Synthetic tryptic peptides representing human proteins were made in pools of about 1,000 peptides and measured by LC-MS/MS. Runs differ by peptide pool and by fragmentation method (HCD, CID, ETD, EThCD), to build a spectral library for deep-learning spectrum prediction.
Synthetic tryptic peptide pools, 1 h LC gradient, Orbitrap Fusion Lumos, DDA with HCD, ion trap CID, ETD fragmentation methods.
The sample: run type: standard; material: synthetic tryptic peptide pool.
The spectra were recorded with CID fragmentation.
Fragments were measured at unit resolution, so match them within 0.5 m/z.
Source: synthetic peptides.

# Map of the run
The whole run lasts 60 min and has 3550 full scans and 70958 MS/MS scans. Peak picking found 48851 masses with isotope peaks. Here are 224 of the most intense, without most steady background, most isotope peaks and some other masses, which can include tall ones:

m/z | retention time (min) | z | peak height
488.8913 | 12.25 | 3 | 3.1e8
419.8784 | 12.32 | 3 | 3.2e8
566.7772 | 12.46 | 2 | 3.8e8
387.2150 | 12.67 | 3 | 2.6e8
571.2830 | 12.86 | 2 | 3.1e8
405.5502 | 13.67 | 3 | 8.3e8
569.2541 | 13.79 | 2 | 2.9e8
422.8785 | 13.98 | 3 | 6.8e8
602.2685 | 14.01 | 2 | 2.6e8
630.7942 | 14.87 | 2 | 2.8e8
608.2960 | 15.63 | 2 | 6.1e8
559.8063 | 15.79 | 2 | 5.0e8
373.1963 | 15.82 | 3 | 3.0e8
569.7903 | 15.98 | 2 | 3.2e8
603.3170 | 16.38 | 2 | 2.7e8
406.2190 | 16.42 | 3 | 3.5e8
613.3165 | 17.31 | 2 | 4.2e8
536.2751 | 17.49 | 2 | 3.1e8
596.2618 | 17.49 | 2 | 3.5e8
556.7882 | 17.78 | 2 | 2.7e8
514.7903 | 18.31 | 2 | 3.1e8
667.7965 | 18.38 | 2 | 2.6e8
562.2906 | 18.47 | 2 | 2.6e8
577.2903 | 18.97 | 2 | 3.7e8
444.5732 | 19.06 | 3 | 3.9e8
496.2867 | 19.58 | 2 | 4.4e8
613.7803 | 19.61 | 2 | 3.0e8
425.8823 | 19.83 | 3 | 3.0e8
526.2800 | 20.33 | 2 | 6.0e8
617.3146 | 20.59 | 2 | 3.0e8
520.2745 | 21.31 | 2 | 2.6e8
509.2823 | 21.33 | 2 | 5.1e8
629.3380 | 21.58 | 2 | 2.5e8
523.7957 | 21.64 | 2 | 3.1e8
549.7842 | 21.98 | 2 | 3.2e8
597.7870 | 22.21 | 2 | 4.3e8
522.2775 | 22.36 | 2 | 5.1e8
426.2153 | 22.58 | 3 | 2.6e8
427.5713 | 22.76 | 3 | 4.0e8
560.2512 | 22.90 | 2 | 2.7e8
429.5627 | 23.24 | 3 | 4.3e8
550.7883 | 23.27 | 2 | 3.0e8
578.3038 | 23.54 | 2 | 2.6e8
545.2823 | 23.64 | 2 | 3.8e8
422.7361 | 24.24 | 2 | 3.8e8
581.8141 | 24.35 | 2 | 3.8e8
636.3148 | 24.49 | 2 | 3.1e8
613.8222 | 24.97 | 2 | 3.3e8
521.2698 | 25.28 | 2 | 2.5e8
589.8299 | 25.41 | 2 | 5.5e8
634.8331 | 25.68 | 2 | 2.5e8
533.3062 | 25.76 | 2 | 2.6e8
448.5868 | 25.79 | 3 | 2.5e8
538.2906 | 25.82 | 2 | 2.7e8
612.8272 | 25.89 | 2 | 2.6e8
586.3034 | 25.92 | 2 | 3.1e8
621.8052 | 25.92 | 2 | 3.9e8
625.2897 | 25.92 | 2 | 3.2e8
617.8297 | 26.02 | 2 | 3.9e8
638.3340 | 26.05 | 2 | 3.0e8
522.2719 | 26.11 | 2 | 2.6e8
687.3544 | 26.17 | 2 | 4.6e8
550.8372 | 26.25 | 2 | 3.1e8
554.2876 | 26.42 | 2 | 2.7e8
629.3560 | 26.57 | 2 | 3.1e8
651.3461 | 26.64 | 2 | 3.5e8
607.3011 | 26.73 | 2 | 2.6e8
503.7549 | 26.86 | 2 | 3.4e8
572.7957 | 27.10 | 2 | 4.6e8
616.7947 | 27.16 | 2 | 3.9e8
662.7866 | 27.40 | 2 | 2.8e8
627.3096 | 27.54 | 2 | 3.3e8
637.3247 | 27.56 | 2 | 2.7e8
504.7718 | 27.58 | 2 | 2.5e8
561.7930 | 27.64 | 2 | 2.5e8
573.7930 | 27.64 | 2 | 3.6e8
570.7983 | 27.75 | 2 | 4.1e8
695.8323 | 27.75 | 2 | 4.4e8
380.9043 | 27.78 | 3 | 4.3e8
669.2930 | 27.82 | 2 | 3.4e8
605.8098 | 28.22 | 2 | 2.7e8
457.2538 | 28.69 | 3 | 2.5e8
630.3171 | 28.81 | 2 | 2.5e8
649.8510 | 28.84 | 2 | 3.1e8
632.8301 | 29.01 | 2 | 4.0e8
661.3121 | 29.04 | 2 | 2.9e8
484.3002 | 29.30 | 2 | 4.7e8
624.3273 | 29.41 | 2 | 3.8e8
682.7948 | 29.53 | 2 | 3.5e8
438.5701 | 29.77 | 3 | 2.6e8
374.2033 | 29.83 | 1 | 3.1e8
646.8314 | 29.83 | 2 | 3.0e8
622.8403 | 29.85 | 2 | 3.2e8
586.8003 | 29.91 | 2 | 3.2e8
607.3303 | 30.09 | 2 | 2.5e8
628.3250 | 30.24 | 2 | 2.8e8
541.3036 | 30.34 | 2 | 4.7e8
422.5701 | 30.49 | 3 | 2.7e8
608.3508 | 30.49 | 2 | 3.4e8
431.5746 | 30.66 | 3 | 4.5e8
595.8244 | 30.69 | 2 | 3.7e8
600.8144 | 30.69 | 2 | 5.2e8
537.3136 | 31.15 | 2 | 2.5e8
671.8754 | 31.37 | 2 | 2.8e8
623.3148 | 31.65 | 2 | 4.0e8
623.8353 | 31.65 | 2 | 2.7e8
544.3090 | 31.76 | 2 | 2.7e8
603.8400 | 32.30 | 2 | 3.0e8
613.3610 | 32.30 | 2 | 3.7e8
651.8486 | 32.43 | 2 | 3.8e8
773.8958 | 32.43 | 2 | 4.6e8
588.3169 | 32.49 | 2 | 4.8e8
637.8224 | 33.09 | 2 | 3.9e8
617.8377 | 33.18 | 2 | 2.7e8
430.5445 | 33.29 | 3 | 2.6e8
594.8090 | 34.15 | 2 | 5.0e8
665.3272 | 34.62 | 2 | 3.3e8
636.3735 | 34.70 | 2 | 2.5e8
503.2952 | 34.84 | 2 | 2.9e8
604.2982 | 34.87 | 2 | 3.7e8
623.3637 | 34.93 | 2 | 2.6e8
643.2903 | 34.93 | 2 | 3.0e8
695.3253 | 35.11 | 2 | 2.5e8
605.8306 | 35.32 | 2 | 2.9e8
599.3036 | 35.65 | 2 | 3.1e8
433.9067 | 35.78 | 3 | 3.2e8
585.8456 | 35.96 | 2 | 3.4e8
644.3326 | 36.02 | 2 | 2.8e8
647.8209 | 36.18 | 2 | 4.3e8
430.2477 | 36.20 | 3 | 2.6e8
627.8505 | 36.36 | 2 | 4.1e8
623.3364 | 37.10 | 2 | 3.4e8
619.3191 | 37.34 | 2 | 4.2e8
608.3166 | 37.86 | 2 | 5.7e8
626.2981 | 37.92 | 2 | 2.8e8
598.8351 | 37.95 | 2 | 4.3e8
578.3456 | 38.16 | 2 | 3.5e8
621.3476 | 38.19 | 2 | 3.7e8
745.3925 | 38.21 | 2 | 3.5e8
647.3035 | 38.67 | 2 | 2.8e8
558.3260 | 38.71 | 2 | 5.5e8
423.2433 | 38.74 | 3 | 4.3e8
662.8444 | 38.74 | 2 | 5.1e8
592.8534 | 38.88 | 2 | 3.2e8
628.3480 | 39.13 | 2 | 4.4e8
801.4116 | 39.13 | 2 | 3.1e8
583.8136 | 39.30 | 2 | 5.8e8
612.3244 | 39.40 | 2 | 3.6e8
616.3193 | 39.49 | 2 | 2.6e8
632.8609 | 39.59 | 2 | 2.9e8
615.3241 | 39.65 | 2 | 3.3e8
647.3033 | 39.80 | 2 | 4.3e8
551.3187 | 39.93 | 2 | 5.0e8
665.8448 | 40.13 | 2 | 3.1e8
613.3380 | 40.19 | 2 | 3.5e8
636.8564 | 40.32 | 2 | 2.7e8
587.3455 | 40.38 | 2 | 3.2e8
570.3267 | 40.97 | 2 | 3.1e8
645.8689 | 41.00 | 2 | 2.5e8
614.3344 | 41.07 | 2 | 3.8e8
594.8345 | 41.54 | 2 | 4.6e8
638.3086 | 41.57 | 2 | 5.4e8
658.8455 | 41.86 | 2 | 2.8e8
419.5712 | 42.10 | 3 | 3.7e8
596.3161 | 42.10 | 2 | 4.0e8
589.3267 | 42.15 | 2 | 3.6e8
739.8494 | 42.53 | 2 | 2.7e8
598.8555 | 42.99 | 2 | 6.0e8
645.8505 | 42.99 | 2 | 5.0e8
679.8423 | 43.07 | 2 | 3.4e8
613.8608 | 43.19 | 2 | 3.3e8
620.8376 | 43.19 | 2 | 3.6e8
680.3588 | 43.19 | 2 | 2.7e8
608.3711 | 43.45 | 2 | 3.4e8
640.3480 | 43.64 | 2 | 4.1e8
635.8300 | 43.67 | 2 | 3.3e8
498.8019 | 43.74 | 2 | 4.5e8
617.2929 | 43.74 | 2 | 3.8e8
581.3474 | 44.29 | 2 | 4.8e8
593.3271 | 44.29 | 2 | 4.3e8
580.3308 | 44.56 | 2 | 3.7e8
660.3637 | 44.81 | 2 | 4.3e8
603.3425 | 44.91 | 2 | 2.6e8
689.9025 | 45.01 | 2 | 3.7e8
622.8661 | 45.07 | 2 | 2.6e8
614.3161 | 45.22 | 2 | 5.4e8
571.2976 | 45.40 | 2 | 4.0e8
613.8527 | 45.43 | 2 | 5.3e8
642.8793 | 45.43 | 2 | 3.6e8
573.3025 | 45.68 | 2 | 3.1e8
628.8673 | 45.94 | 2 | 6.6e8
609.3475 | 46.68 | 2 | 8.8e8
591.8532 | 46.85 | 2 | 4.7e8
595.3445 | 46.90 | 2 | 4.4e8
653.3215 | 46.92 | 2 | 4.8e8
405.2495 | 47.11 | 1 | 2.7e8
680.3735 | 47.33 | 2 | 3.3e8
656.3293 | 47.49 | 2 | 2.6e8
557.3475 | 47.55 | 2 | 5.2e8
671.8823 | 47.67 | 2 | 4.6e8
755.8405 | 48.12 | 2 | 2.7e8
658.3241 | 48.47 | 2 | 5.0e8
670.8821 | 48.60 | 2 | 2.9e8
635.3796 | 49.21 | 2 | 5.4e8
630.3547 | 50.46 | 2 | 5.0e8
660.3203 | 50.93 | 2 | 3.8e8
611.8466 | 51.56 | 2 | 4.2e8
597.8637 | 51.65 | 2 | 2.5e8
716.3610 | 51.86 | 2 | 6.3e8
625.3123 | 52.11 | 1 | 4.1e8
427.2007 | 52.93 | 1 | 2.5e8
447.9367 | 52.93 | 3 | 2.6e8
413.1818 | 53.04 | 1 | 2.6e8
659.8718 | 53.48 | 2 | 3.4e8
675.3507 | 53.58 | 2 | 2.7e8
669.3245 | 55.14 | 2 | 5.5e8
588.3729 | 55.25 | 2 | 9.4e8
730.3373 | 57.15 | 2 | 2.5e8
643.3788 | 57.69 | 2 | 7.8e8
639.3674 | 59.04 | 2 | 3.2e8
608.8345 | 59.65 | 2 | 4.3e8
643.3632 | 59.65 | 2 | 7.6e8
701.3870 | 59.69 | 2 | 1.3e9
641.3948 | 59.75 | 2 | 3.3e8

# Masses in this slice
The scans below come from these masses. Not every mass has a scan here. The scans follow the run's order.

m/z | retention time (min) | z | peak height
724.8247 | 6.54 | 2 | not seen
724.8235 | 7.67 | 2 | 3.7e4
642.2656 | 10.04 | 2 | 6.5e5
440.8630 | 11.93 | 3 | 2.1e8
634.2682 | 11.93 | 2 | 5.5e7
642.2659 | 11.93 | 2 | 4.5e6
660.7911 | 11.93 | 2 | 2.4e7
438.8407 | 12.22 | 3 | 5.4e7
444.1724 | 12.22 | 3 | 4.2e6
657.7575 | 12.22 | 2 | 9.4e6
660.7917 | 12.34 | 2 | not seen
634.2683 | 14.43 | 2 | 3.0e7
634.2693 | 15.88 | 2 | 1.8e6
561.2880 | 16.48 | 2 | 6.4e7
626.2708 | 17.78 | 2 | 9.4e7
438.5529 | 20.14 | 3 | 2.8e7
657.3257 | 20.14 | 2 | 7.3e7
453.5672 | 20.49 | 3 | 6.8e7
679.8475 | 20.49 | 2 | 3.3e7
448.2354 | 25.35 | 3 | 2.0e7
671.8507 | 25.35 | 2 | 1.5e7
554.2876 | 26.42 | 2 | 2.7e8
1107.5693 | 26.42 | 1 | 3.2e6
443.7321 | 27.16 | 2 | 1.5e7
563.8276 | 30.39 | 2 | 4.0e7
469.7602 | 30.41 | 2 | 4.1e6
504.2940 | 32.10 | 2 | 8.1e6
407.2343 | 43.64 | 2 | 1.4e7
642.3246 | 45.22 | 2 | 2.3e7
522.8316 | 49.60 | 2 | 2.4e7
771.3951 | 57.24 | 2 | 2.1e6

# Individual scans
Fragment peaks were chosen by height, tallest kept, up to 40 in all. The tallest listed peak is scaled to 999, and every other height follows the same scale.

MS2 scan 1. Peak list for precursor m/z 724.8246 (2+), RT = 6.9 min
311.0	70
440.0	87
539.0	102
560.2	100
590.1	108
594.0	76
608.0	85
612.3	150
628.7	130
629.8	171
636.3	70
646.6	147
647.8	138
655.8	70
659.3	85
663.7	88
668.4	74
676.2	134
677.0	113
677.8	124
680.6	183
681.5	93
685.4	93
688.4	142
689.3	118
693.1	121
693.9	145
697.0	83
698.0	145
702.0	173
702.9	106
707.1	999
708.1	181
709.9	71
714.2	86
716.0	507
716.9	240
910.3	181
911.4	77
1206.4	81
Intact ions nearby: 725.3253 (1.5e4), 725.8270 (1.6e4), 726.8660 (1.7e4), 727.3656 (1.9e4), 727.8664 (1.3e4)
Shortlist:
- FYEVYC[Carbamidomethyl]DVEPK	90%
Marked peaks: 716.0 (prec-18^2+), 910.3 (y7), 702.0 (b5), 539.0 (b4), 440.0 (b3), 911.4 (y7 M+1), 311.0 (b2)

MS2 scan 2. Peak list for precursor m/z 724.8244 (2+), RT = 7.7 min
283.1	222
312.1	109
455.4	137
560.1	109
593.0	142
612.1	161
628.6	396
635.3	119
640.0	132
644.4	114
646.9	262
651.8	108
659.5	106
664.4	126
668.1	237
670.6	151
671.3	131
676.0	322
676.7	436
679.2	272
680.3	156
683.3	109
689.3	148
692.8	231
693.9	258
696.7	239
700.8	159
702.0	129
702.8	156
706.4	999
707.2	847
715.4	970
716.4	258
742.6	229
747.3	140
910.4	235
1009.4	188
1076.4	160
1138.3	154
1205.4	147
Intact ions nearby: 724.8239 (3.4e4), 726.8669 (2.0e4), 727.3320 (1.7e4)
Shortlist:
- FYEVYC[Carbamidomethyl]DVEPK	99%
Marked peaks: 715.4 (prec-18^2+), 910.4 (y7), 283.1 (a2), 1009.4 (y8), 1076.4 (b8), 1138.3 (y9), 1205.4 (b9), 747.3 (y6)

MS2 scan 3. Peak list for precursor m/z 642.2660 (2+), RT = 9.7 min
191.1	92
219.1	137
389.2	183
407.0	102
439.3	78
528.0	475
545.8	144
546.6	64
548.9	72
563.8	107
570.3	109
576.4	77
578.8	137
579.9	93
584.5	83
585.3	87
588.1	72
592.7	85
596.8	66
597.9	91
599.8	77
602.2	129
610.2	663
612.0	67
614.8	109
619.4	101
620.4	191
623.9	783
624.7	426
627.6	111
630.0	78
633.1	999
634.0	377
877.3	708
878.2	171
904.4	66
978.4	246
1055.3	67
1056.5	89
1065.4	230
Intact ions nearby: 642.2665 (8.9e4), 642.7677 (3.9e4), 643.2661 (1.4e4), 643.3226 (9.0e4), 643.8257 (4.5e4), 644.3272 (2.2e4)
Shortlist:
- M[Oxidation]ASTPM[Oxidation]GNEGEK	90%
Marked peaks: 877.3 (y8), 978.4 (y9), 1065.4 (y10), 389.2 (b4-18), 878.2 (y8 M+1), 219.1 (b2), 407.0 (b4), 191.1 (a2), 439.3 (y8^2+), 576.4 (y5)

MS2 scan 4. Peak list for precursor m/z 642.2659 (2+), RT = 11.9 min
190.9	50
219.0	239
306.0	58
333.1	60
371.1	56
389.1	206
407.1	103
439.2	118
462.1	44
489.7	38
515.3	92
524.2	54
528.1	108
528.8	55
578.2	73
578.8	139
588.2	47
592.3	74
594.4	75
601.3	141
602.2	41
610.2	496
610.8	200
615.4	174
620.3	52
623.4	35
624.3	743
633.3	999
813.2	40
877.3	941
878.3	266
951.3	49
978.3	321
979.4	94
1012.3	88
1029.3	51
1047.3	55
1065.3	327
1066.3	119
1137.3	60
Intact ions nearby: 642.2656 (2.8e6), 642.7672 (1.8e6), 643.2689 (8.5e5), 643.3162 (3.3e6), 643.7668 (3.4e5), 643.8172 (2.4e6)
The same precursor as scan 3, but 2 min later. Recurring here: scan 3's b2, b4, y8, y8^2+, y9 and y10.
Shortlist:
- M[Oxidation]ASTPM[Oxidation]GNEGEK	99%
Marked peaks: 877.3 (y8), 1065.3 (y10), 978.3 (y9), 878.3 (y8 M+1), 219.0 (b2), 389.1 (b4-18), 1066.3 (y10 M+1), 439.2 (y8^2+), 407.1 (b4), 979.4 (y9 M+1), 333.1 (y3), 1137.3 (b11), 306.0 (b3), 1047.3 (y10-18), 524.2 (y10-18^2+), 190.9 (a2), 951.3 (b9), 462.1 (y4), 489.7 (y9^2+)

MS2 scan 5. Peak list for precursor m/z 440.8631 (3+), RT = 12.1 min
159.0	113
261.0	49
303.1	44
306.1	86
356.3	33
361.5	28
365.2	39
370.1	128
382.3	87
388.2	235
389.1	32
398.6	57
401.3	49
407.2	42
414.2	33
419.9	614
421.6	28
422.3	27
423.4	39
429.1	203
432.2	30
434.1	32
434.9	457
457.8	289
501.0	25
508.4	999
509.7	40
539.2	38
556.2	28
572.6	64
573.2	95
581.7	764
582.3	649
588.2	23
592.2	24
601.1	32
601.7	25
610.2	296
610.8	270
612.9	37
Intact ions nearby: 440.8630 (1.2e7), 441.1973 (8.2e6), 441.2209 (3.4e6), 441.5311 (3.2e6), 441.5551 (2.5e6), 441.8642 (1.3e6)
Shortlist:
- TGFTGQHC[Carbamidomethyl]EQR	99%
Marked peaks: 508.4 (y8^2+), 581.7 (y9^2+), 434.9 (prec-18^3+), 610.2 (y10^2+), 457.8 (y7^2+), 388.2 (y9^3+), 429.1 (y6^2+), 159.0 (b2), 306.1 (b3), 303.1 (y2), 407.2 (b4), 509.7 (b9^2+), 414.2 (y3-18), 432.2 (y3)

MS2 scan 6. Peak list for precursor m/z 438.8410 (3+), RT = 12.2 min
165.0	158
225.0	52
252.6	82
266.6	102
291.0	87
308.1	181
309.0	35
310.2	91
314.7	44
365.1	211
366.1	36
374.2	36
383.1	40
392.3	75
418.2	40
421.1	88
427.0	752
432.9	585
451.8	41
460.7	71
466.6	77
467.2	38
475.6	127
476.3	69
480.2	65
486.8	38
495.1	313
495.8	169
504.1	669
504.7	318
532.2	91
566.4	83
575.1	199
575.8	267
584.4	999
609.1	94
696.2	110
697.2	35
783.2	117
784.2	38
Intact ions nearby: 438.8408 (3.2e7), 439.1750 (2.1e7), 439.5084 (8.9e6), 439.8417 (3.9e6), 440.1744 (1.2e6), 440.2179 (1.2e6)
Shortlist:
- FC[Carbamidomethyl]SHSSEDMSK	99%
Marked peaks: 584.4 (y10^2+), 504.1 (y9^2+), 432.9 (prec-18^3+), 495.1 (y9-18^2+), 575.8 (b10-18^2+ or y10-17^2+), 365.1 (y3), 575.1 (y10-18^2+), 308.1 (b2), 475.6 (b8^2+), 783.2 (y7), 696.2 (y6), 266.6 (b4^2+), 609.1 (y5), 532.2 (b4), 310.2 (b5^2+), 291.0 (b2-17), 466.6 (b8-18^2+), 392.3 (y7^2+), 460.7 (y8^2+), 480.2 (y4), 418.2 (b7^2+), 383.1 (y7-18^2+), 784.2 (y7 M+1), 366.1 (y3 M+1), 697.2 (y6 M+1)

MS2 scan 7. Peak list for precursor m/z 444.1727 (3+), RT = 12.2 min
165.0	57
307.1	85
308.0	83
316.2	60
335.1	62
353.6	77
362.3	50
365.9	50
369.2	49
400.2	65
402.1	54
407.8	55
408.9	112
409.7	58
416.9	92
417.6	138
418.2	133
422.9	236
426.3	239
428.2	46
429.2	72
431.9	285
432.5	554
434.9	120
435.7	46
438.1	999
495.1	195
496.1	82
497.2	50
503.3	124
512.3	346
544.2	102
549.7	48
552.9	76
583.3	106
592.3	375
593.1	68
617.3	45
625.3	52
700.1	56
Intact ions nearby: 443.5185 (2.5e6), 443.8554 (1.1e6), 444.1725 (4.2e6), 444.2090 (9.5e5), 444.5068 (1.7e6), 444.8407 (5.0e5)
Relative to scan 6, this peptide measures about 16.00 Da heavier. Recurring here: that scan's b7^2+. Moved by the same mass, divided by the ion's charge: that scan's y5 to 625.3, y7^2+ to 400.2, y9^2+ to 512.3, y10^2+ to 592.3.
Shortlist:
- FC[Carbamidomethyl]SHSSEDM[Oxidation]SK	95%
Marked peaks: 438.1 (prec-18^3+), 592.3 (y10^2+), 512.3 (y9^2+), 418.2 (b7^2+), 503.3 (y9-18^2+), 583.3 (y10-18^2+), 353.6 (b6^2+), 400.2 (y7^2+), 625.3 (y5)

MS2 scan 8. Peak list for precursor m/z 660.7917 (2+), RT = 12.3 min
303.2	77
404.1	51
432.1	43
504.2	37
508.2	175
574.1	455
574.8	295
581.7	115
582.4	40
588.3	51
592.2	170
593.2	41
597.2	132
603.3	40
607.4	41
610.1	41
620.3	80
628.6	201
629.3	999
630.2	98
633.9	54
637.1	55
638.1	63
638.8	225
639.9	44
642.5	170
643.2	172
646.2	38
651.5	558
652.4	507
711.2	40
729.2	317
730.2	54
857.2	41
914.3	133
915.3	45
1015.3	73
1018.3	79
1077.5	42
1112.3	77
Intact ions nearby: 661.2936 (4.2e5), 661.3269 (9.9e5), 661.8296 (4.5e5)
Same neutral mass as scan 5, in a different charge state and at about the same time. Recurring here: scan 5's y2, y3, y8^2+, y9^2+ and y10^2+.
Shortlist:
- TGFTGQHC[Carbamidomethyl]EQR	99%
Marked peaks: 651.5 (prec-18^2+), 729.2 (y5), 508.2 (y8^2+), 592.2 (y4 or b6), 914.3 (y7), 581.7 (y9^2+), 1018.3 (b9), 303.2 (y2), 1015.3 (y8), 730.2 (y5 M+1), 915.3 (y7 M+1), 432.1 (y3), 610.1 (y10^2+), 857.2 (y6)

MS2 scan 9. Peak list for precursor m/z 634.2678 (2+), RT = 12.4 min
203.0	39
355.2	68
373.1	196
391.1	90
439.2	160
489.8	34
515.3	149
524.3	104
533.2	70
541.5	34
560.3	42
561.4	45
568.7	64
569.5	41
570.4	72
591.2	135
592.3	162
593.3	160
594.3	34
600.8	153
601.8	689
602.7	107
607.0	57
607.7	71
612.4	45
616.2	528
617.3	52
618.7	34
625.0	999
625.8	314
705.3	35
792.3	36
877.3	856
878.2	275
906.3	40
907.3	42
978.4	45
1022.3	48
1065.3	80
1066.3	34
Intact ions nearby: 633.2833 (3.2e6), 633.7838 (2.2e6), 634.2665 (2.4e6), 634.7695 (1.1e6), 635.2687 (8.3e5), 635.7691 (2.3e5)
Relative to scan 4, this peptide measures about 16.00 Da lighter. The peaks in common include that scan's y8, y8^2+, y9, y9^2+ and y10. Moved by the same mass: scan 4's b2 to 203.0, b4 to 391.1.
Shortlist:
- MASTPM[Oxidation]GNEGEK	90%
Marked peaks: 625.0 (prec-18^2+), 877.3 (y8), 616.2 (y6-17), 878.2 (y8 M+1), 373.1 (b4-18), 439.2 (y8^2+), 524.3 (y10-18^2+), 391.1 (b4), 1065.3 (y10), 533.2 (y10^2+), 568.7 (y11^2+), 978.4 (y9), 907.3 (a9), 203.0 (b2), 489.8 (y9^2+), 1066.3 (y10 M+1)

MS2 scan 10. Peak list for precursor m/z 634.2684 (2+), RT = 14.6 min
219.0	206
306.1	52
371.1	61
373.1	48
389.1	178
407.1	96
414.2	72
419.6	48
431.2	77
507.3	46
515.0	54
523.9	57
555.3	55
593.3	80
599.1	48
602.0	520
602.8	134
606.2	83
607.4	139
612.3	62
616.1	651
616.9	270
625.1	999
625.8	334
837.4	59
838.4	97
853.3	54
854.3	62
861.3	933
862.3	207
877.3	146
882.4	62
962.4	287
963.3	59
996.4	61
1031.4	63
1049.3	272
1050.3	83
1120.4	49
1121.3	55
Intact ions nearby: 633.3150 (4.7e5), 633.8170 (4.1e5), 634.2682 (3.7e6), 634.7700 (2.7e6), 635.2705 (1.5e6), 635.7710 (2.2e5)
Against scan 4, this peptide measures about 15.99 Da lighter. Recurring here: scan 4's b2, b3 and b4. Shifted by that mass, divided by the ion's charge: scan 4's b11 to 1121.3, y8 to 861.3, y8^2+ to 431.2, y9 to 962.4, y10 to 1049.3.
Shortlist:
- M[Oxidation]ASTPMGNEGEK	90%
Marked peaks: 625.1 (prec-18^2+), 861.3 (y8), 962.4 (y9), 1049.3 (y10), 862.3 (y8 M+1), 219.0 (b2), 389.1 (b4-18), 407.1 (b4), 1050.3 (y10 M+1), 431.2 (y8^2+), 1031.4 (y10-18), 963.3 (y9 M+1), 1121.3 (b11), 306.1 (b3), 1120.4 (y11)

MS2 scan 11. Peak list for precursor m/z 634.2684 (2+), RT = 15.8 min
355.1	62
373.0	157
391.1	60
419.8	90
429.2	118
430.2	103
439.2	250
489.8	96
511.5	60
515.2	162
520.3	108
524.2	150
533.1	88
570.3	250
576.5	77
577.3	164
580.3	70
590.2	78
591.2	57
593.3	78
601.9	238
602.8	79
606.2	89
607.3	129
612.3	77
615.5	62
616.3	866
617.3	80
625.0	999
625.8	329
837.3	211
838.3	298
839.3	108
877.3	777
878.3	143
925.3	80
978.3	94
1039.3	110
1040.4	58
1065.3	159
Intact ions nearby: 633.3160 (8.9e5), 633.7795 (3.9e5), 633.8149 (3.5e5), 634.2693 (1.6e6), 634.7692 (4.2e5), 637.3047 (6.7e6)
The same precursor as scan 9, but 3 min later. Recurring here: scan 9's b4, y8, y8^2+, y9, y9^2+, y10 and y10^2+.
Shortlist:
- MASTPM[Oxidation]GNEGEK	90%
Marked peaks: 625.0 (prec-18^2+), 877.3 (y8), 439.2 (y8^2+), 1065.3 (y10), 373.0 (b4-18), 878.3 (y8 M+1), 489.8 (y9^2+), 978.3 (y9), 533.1 (y10^2+), 391.1 (b4)

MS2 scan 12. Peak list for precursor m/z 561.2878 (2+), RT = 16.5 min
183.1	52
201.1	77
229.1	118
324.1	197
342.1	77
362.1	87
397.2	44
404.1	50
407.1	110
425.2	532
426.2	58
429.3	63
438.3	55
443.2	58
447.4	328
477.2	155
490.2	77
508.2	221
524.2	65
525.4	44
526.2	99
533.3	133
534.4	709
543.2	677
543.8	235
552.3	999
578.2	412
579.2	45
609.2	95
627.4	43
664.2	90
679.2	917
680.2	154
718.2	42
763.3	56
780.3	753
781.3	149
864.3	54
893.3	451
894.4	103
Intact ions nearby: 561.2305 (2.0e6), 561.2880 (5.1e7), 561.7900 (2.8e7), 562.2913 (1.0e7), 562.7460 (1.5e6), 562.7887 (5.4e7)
Shortlist:
- EVLTTTDSQK	99%
Marked peaks: 552.3 (prec-18^2+), 679.2 (y6), 780.3 (y7), 425.2 (b4-18), 893.3 (y8), 578.2 (y5), 447.4 (y8^2+), 324.1 (b3-18), 477.2 (y4), 680.2 (y6 M+1), 781.3 (y7 M+1), 229.1 (b2), 894.4 (y8 M+1), 526.2 (b5-18), 362.1 (y3), 201.1 (a2), 342.1 (b3), 426.2 (b4-18 M+1), 443.2 (b4), 763.3 (y7-17), 438.3 (y8-18^2+), 579.2 (y5 M+1), 627.4 (b6-18)

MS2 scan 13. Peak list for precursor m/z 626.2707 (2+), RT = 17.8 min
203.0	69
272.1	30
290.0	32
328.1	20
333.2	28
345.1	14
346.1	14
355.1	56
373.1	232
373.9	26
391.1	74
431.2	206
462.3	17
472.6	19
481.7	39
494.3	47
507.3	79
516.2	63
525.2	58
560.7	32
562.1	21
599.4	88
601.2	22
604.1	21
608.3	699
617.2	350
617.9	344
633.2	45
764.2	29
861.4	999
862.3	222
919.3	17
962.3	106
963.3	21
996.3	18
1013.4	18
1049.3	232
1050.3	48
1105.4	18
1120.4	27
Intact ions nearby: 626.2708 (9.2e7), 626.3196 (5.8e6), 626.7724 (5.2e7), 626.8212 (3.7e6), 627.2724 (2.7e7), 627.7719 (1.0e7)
Against scan 9, the neutral mass is about 15.99 Da lighter. Recurring here: that scan's b2 and b4. Moved by the same mass, divided by the ion's charge: scan 9's y8 to 861.4, y8^2+ to 431.2, y9 to 962.3, y9^2+ to 481.7, y10 to 1049.3.
Shortlist:
- MASTPMGNEGEK	99%
Marked peaks: 861.4 (y8), 617.2 (prec-18^2+), 373.1 (b4-18), 1049.3 (y10), 862.3 (y8 M+1), 431.2 (y8^2+), 962.3 (y9), 391.1 (b4), 203.0 (b2), 516.2 (y10-18^2+), 525.2 (y10^2+), 1050.3 (y10 M+1), 633.2 (y6), 481.7 (y9^2+), 290.0 (b3), 560.7 (y11^2+), 272.1 (b3-18), 764.2 (y7), 333.2 (y3), 1120.4 (y11), 373.9 (b4-18 M+1), 601.2 (b6-18), 963.3 (y9 M+1), 1105.4 (b11), 919.3 (b9)

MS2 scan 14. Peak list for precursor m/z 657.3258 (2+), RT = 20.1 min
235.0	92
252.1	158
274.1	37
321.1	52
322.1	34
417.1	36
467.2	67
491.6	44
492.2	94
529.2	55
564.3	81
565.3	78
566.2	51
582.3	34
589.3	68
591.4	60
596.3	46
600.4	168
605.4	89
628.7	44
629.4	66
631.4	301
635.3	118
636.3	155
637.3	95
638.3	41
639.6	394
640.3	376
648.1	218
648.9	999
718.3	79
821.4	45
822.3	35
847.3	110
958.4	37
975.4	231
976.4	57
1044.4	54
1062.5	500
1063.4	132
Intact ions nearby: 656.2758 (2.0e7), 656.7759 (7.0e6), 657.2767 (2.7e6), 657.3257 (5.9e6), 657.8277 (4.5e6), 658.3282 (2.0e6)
Shortlist:
- NHSQEETSILR	99%
Marked peaks: 1062.5 (y9), 975.4 (y8), 648.1 (prec-18^2+), 600.4 (y10^2+), 252.1 (b2), 1063.4 (y9 M+1), 847.3 (y7), 235.0 (b2-17), 718.3 (y6), 589.3 (y5), 467.2 (b4), 976.4 (y8 M+1), 1044.4 (y9-18), 321.1 (b3-18), 596.3 (b5), 958.4 (y8-17)

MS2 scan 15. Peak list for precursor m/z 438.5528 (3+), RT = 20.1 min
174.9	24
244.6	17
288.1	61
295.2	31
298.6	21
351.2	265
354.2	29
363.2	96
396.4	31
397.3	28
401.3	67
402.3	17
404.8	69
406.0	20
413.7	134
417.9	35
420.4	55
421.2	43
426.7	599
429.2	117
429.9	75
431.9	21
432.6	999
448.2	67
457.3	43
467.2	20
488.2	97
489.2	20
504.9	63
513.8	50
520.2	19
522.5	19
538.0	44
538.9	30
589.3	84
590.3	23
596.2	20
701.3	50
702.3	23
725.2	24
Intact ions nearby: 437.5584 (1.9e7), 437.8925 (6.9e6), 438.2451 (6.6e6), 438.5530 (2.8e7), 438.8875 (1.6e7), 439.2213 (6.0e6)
The same neutral mass as scan 14, in a different charge state and at about the same time. The peaks in common include scan 14's b4, b5 and y5.
Shortlist:
- NHSQEETSILR	99%
Marked peaks: 432.6 (prec-18^3+), 413.7 (b7^2+), 488.2 (y4 or y8^2+), 363.2 (b6^2+), 589.3 (y5), 401.3 (y3), 288.1 (y2), 513.8 (b9^2+), 457.3 (b8^2+), 295.2 (y5^2+), 174.9 (y1), 725.2 (b6), 590.3 (y5 M+1), 298.6 (b5^2+), 596.2 (b5), 467.2 (b4), 402.3 (y3 M+1)

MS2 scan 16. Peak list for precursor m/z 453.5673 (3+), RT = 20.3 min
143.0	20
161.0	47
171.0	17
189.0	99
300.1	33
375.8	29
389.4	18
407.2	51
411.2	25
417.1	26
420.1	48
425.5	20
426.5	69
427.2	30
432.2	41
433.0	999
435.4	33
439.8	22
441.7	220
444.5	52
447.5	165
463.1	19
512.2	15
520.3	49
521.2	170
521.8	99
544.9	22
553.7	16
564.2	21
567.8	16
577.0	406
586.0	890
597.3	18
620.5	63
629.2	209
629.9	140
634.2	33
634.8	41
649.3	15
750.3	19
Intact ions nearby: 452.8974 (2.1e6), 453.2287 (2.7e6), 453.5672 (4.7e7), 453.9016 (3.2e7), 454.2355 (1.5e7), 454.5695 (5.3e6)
Shortlist:
- TSEYKTEIIM[Oxidation]K	99%
Marked peaks: 586.0 (y9^2+), 577.0 (y9-18^2+), 629.2 (y10^2+), 521.2 (y8^2+), 447.5 (prec-18^3+), 189.0 (b2), 407.2 (y3), 520.3 (y4), 161.0 (a2), 300.1 (b3-18), 375.8 (y6^2+), 411.2 (b7-18^2+), 439.8 (y7^2+), 750.3 (y6), 649.3 (y5)

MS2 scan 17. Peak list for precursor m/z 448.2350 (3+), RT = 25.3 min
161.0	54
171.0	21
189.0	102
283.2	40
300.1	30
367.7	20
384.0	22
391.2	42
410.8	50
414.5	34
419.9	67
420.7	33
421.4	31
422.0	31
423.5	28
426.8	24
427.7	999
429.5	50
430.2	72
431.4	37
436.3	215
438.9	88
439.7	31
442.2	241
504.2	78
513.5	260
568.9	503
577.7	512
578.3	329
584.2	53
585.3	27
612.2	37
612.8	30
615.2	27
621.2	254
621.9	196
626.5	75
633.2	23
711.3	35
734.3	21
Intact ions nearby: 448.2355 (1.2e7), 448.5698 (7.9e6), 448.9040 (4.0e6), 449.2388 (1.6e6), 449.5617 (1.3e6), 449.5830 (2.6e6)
Against scan 16, the neutral mass is about 16.00 Da lighter. The peaks in common include scan 16's b2. Moved by the same mass, divided by the ion's charge: scan 16's y3 to 391.2, y5 to 633.2, y6 to 734.3, y8^2+ to 513.5, y9^2+ to 577.7.
Shortlist:
- TSEYKTEIIMK	99%
Marked peaks: 577.7 (y9^2+), 568.9 (y9-18^2+), 513.5 (y8^2+), 621.2 (y10^2+), 442.2 (prec-18^3+), 189.0 (b2), 161.0 (a2), 391.2 (y3), 300.1 (b3-18), 633.2 (y5), 171.0 (b2-18), 734.3 (y6)

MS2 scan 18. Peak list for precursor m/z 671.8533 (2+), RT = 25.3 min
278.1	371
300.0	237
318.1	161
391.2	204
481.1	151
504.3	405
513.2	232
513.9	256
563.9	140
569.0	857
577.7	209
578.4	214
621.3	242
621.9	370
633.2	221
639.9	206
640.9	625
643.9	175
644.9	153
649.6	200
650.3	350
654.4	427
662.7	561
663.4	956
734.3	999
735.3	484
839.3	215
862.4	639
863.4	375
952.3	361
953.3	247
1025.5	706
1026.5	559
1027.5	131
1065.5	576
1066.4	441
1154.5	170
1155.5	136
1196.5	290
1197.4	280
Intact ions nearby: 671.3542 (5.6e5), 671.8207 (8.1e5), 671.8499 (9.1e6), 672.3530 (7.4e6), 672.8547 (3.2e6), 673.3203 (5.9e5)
Same neutral mass as scan 17, in a different charge state and at about the same time. Recurring here: that scan's y3, y5, y6, y8^2+, y9^2+ and y10^2+.
Shortlist:
- TSEYKTEIIMK	90%
Marked peaks: 734.3 (y6), 1025.5 (y8), 862.4 (y7), 1065.5 (b9), 662.7 (prec-18^2+), 1026.5 (y8 M+1), 735.3 (y6 M+1), 1066.4 (b9 M+1), 504.3 (y4), 863.4 (y7 M+1), 278.1 (y2), 952.3 (b8), 1196.5 (b10), 953.3 (b8 M+1), 621.3 (y10^2+), 300.0 (b3-18), 513.2 (y8^2+), 633.2 (y5), 839.3 (b7), 577.7 (y9^2+), 391.2 (y3), 1154.5 (y9), 318.1 (b3), 481.1 (b4), 1155.5 (y9 M+1)

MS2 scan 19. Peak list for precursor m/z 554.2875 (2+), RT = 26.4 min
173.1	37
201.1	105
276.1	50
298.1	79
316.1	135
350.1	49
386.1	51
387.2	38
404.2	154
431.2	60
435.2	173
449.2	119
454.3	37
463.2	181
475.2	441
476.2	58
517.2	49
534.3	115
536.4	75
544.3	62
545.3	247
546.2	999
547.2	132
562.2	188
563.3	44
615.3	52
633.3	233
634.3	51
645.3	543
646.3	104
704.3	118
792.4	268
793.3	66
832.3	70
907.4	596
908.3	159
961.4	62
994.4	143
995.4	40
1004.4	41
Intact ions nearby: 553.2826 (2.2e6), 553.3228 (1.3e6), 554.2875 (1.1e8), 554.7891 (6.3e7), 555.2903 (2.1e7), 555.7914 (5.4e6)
Shortlist:
- LSDFVAAQEK	99%
Marked peaks: 546.2 (y5), 907.4 (y8), 645.3 (y6), 475.2 (y4), 792.4 (y7), 545.3 (prec-18^2+), 633.3 (b6), 562.2 (b5), 463.2 (b4), 435.2 (a4), 908.3 (y8 M+1), 404.2 (y3), 994.4 (y9), 316.1 (b3), 547.2 (y5 M+1), 704.3 (b7), 534.3 (a5), 201.1 (b2), 646.3 (y6 M+1), 298.1 (b3-18), 832.3 (b8), 793.3 (y7 M+1), 961.4 (b9), 544.3 (b5-18), 476.2 (y4 M+1), 615.3 (b6-18), 634.3 (b6 M+1), 386.1 (y3-18), 276.1 (y2), 563.3 (b5 M+1), 995.4 (y9 M+1), 454.3 (y8^2+), 173.1 (a2)

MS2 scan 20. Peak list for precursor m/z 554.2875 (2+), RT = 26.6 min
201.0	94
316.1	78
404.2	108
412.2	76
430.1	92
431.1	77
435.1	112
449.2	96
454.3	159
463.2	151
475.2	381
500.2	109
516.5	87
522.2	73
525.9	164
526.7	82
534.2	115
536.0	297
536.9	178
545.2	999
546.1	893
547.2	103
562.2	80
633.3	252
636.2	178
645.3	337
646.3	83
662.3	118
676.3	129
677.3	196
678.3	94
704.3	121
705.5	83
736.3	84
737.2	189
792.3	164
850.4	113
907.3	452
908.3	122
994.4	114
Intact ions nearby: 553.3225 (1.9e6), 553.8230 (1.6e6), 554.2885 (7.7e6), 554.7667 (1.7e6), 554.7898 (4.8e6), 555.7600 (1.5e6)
The same precursor as scan 19 and at about the same time. Recurring here: that scan's b7, y3, y4, y6, y7, y8, y8^2+ and y9.
Shortlist:
- LSDFVAAQEK	99%
Marked peaks: 545.2 (prec-18^2+), 907.3 (y8), 475.2 (y4), 645.3 (y6), 633.3 (b6), 792.3 (y7), 454.3 (y8^2+), 463.2 (b4), 676.3 (a7), 908.3 (y8 M+1), 704.3 (b7), 534.2 (a5), 994.4 (y9), 435.1 (a4), 404.2 (y3), 201.0 (b2), 646.3 (y6 M+1), 562.2 (b5), 316.1 (b3)

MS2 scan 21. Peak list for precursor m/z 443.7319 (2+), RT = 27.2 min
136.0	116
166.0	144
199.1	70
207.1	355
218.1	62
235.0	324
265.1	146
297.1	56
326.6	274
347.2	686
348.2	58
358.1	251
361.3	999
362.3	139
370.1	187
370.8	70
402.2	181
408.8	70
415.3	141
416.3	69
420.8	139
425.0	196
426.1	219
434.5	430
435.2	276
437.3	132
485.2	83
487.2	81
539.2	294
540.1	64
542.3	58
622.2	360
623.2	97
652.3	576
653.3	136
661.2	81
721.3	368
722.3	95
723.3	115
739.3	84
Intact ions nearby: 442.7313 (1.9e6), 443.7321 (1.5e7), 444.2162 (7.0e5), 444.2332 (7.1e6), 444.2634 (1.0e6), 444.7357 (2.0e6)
Shortlist:
- YALHHVF	99%
Marked peaks: 361.3 (b6^2+), 652.3 (y5), 434.5 (prec-18^2+), 721.3 (b6), 622.2 (b5), 207.1 (a2), 235.0 (b2), 539.2 (y4), 326.6 (y5^2+), 402.2 (y3), 265.1 (y2), 166.0 (y1), 653.3 (y5 M+1), 723.3 (y6), 623.2 (b5 M+1), 722.3 (b6 M+1), 485.2 (b4), 540.1 (y4 M+1), 218.1 (b2-17)

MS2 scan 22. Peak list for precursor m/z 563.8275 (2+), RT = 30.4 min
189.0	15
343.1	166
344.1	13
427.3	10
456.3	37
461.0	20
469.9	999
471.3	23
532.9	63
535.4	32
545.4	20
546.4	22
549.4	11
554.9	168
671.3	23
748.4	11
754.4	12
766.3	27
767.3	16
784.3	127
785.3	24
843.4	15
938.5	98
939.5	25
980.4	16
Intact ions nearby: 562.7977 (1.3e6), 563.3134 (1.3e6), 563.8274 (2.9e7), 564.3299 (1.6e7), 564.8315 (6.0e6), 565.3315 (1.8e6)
Shortlist:
- TSPSGQLIPVK	99%
Marked peaks: 469.9 (y9^2+), 554.9 (prec-18^2+), 343.1 (y3), 784.3 (b8), 938.5 (y9), 456.3 (y4), 766.3 (b8-18), 939.5 (y9 M+1), 785.3 (b8 M+1), 671.3 (b7), 189.0 (b2)

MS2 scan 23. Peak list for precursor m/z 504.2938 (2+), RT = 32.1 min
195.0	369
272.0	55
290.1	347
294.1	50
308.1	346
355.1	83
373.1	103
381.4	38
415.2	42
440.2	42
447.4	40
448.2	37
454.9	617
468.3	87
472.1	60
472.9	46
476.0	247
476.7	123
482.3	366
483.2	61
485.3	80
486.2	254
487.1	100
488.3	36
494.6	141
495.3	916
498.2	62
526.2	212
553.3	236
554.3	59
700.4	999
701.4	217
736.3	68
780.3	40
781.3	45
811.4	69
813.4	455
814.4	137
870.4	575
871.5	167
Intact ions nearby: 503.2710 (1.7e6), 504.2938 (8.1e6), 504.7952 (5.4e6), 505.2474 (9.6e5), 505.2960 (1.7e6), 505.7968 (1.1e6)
Shortlist:
- HGIFAPLPR	99%
Marked peaks: 700.4 (y6), 495.3 (prec-18^2+), 870.4 (y8), 813.4 (y7), 195.0 (b2), 482.3 (y4), 290.1 (b3-18), 308.1 (b3), 553.3 (y5), 701.4 (y6 M+1), 526.2 (b5), 871.5 (y8 M+1), 814.4 (y7 M+1), 736.3 (b7), 498.2 (a5), 483.2 (y4 M+1), 554.3 (y5 M+1), 272.0 (y2)

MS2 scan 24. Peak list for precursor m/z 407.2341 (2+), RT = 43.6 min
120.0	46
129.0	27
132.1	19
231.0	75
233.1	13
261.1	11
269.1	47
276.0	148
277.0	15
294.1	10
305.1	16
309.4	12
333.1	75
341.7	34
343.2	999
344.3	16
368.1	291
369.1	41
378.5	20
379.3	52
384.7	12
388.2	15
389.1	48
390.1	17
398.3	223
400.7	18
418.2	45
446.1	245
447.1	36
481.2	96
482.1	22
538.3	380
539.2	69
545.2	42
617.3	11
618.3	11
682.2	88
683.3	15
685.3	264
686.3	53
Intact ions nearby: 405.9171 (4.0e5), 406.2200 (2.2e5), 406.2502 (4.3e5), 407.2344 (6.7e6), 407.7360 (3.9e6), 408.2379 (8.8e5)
Shortlist:
- GAFGIVHL	99%
Marked peaks: 343.2 (y6^2+), 538.3 (y5), 368.1 (y3), 685.3 (y6), 446.1 (b5), 398.3 (prec-18^2+), 276.0 (b3), 481.2 (y4), 682.2 (b7), 333.1 (b4), 539.2 (y5 M+1), 686.3 (y6 M+1), 269.1 (y2), 120.0 (immonium F), 418.2 (a5), 545.2 (b6), 369.1 (y3 M+1), 447.1 (b5 M+1), 129.0 (b2), 482.1 (y4 M+1), 132.1 (y1), 683.3 (b7 M+1)

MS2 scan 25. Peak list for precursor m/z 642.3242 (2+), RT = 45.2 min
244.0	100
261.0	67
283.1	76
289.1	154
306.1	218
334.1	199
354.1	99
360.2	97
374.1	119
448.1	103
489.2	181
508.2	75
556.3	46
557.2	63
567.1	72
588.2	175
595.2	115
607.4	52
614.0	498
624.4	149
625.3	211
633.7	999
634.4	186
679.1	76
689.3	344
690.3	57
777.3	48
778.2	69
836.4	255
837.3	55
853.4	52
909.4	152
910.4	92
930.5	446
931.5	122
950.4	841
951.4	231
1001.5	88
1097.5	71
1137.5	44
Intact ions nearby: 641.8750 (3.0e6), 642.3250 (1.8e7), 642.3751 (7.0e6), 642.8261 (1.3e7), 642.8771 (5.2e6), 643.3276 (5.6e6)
Shortlist:
- WFNFTVENVK	99%
Marked peaks: 633.7 (prec-18^2+), 950.4 (y8), 689.3 (y6), 836.4 (y7), 951.4 (y8 M+1), 306.1 (a2), 334.1 (b2), 489.2 (y4), 588.2 (y5), 595.2 (b4), 448.1 (b3), 360.2 (y3), 679.1 (b5-17), 567.1 (a4), 1097.5 (y9), 778.2 (b6-17), 690.3 (y6 M+1), 837.3 (y7 M+1), 777.3 (b6-18), 1137.5 (b9)

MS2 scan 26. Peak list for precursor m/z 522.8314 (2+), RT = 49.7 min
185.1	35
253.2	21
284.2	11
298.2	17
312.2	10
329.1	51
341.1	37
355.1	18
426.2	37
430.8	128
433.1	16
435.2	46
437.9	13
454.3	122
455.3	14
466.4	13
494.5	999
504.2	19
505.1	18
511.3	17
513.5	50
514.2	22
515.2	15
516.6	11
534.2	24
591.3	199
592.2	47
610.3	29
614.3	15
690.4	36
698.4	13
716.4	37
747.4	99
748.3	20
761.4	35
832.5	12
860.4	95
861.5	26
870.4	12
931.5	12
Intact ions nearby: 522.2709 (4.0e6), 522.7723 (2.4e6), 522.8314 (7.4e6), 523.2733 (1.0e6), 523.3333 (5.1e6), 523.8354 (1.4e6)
Shortlist:
- IALGVGVFLR	99%
Marked peaks: 591.3 (y5), 430.8 (y8^2+), 454.3 (b5), 747.4 (y7), 860.4 (y8), 435.2 (y3), 426.2 (a5), 690.4 (y6), 185.1 (b2), 610.3 (b7), 861.5 (y8 M+1), 534.2 (y4), 748.3 (y7 M+1), 455.3 (b5 M+1)

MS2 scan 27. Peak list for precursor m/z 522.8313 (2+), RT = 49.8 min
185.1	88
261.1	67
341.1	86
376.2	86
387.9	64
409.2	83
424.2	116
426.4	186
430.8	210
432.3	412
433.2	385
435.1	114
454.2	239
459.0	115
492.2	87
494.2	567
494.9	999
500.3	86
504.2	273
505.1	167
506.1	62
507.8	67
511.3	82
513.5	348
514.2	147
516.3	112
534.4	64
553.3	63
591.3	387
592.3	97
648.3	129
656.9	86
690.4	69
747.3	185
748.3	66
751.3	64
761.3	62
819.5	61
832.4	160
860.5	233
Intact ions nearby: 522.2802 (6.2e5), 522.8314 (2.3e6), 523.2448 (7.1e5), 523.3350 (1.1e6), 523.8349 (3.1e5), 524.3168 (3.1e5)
The same precursor as scan 26 and at about the same time. Recurring here: that scan's b5, y3, y4, y5, y6, y7, y8 and y8^2+.
Shortlist:
- IALGVGVFLR	99%
Marked peaks: 591.3 (y5), 513.5 (prec-18^2+), 454.2 (b5), 860.5 (y8), 430.8 (y8^2+), 747.3 (y7), 435.1 (y3), 516.3 (y4-18), 185.1 (b2), 511.3 (b6), 690.4 (y6), 748.3 (y7 M+1), 534.4 (y4)

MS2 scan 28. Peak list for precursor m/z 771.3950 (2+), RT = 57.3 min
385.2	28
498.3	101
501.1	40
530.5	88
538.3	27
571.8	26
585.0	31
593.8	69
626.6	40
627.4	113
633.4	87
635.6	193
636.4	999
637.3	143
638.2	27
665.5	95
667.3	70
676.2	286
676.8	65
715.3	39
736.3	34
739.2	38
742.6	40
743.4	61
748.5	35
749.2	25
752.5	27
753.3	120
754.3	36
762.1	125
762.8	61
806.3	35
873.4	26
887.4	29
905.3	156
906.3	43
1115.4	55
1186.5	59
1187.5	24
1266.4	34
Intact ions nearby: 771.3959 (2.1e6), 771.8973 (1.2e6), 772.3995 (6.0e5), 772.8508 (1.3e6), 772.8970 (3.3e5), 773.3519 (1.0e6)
Shortlist: not identified

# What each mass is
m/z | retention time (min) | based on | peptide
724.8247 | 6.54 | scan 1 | FYEVYC[Carbamidomethyl]DVEPK
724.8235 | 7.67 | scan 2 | FYEVYC[Carbamidomethyl]DVEPK
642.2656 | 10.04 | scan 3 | M[Oxidation]ASTPM[Oxidation]GNEGEK
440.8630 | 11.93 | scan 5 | TGFTGQHC[Carbamidomethyl]EQR
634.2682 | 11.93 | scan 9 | MASTPM[Oxidation]GNEGEK
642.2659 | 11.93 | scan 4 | M[Oxidation]ASTPM[Oxidation]GNEGEK
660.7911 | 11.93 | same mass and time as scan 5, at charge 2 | TGFTGQHC[Carbamidomethyl]EQR
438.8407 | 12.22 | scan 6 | FC[Carbamidomethyl]SHSSEDMSK
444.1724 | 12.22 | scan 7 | FC[Carbamidomethyl]SHSSEDM[Oxidation]SK
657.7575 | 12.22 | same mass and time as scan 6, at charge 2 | FC[Carbamidomethyl]SHSSEDMSK
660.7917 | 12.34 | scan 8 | TGFTGQHC[Carbamidomethyl]EQR
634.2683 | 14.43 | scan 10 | M[Oxidation]ASTPMGNEGEK
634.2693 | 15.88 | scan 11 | MASTPM[Oxidation]GNEGEK
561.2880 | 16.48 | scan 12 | EVLTTTDSQK
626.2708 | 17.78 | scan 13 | MASTPMGNEGEK
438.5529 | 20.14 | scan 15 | NHSQEETSILR
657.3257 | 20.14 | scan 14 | NHSQEETSILR
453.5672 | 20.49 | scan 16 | TSEYKTEIIM[Oxidation]K
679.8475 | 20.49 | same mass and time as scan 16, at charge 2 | TSEYKTEIIM[Oxidation]K
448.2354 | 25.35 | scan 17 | TSEYKTEIIMK
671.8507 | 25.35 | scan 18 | TSEYKTEIIMK
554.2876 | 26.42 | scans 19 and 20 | LSDFVAAQEK
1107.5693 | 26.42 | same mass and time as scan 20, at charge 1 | LSDFVAAQEK
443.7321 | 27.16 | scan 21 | YALHHVF
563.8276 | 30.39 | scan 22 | TSPSGQLIPVK
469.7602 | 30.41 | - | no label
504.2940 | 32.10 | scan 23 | HGIFAPLPR
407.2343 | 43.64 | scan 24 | GAFGIVHL
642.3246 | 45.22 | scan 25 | WFNFTVENVK
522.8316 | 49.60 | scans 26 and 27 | IALGVGVFLR
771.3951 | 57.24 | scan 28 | no label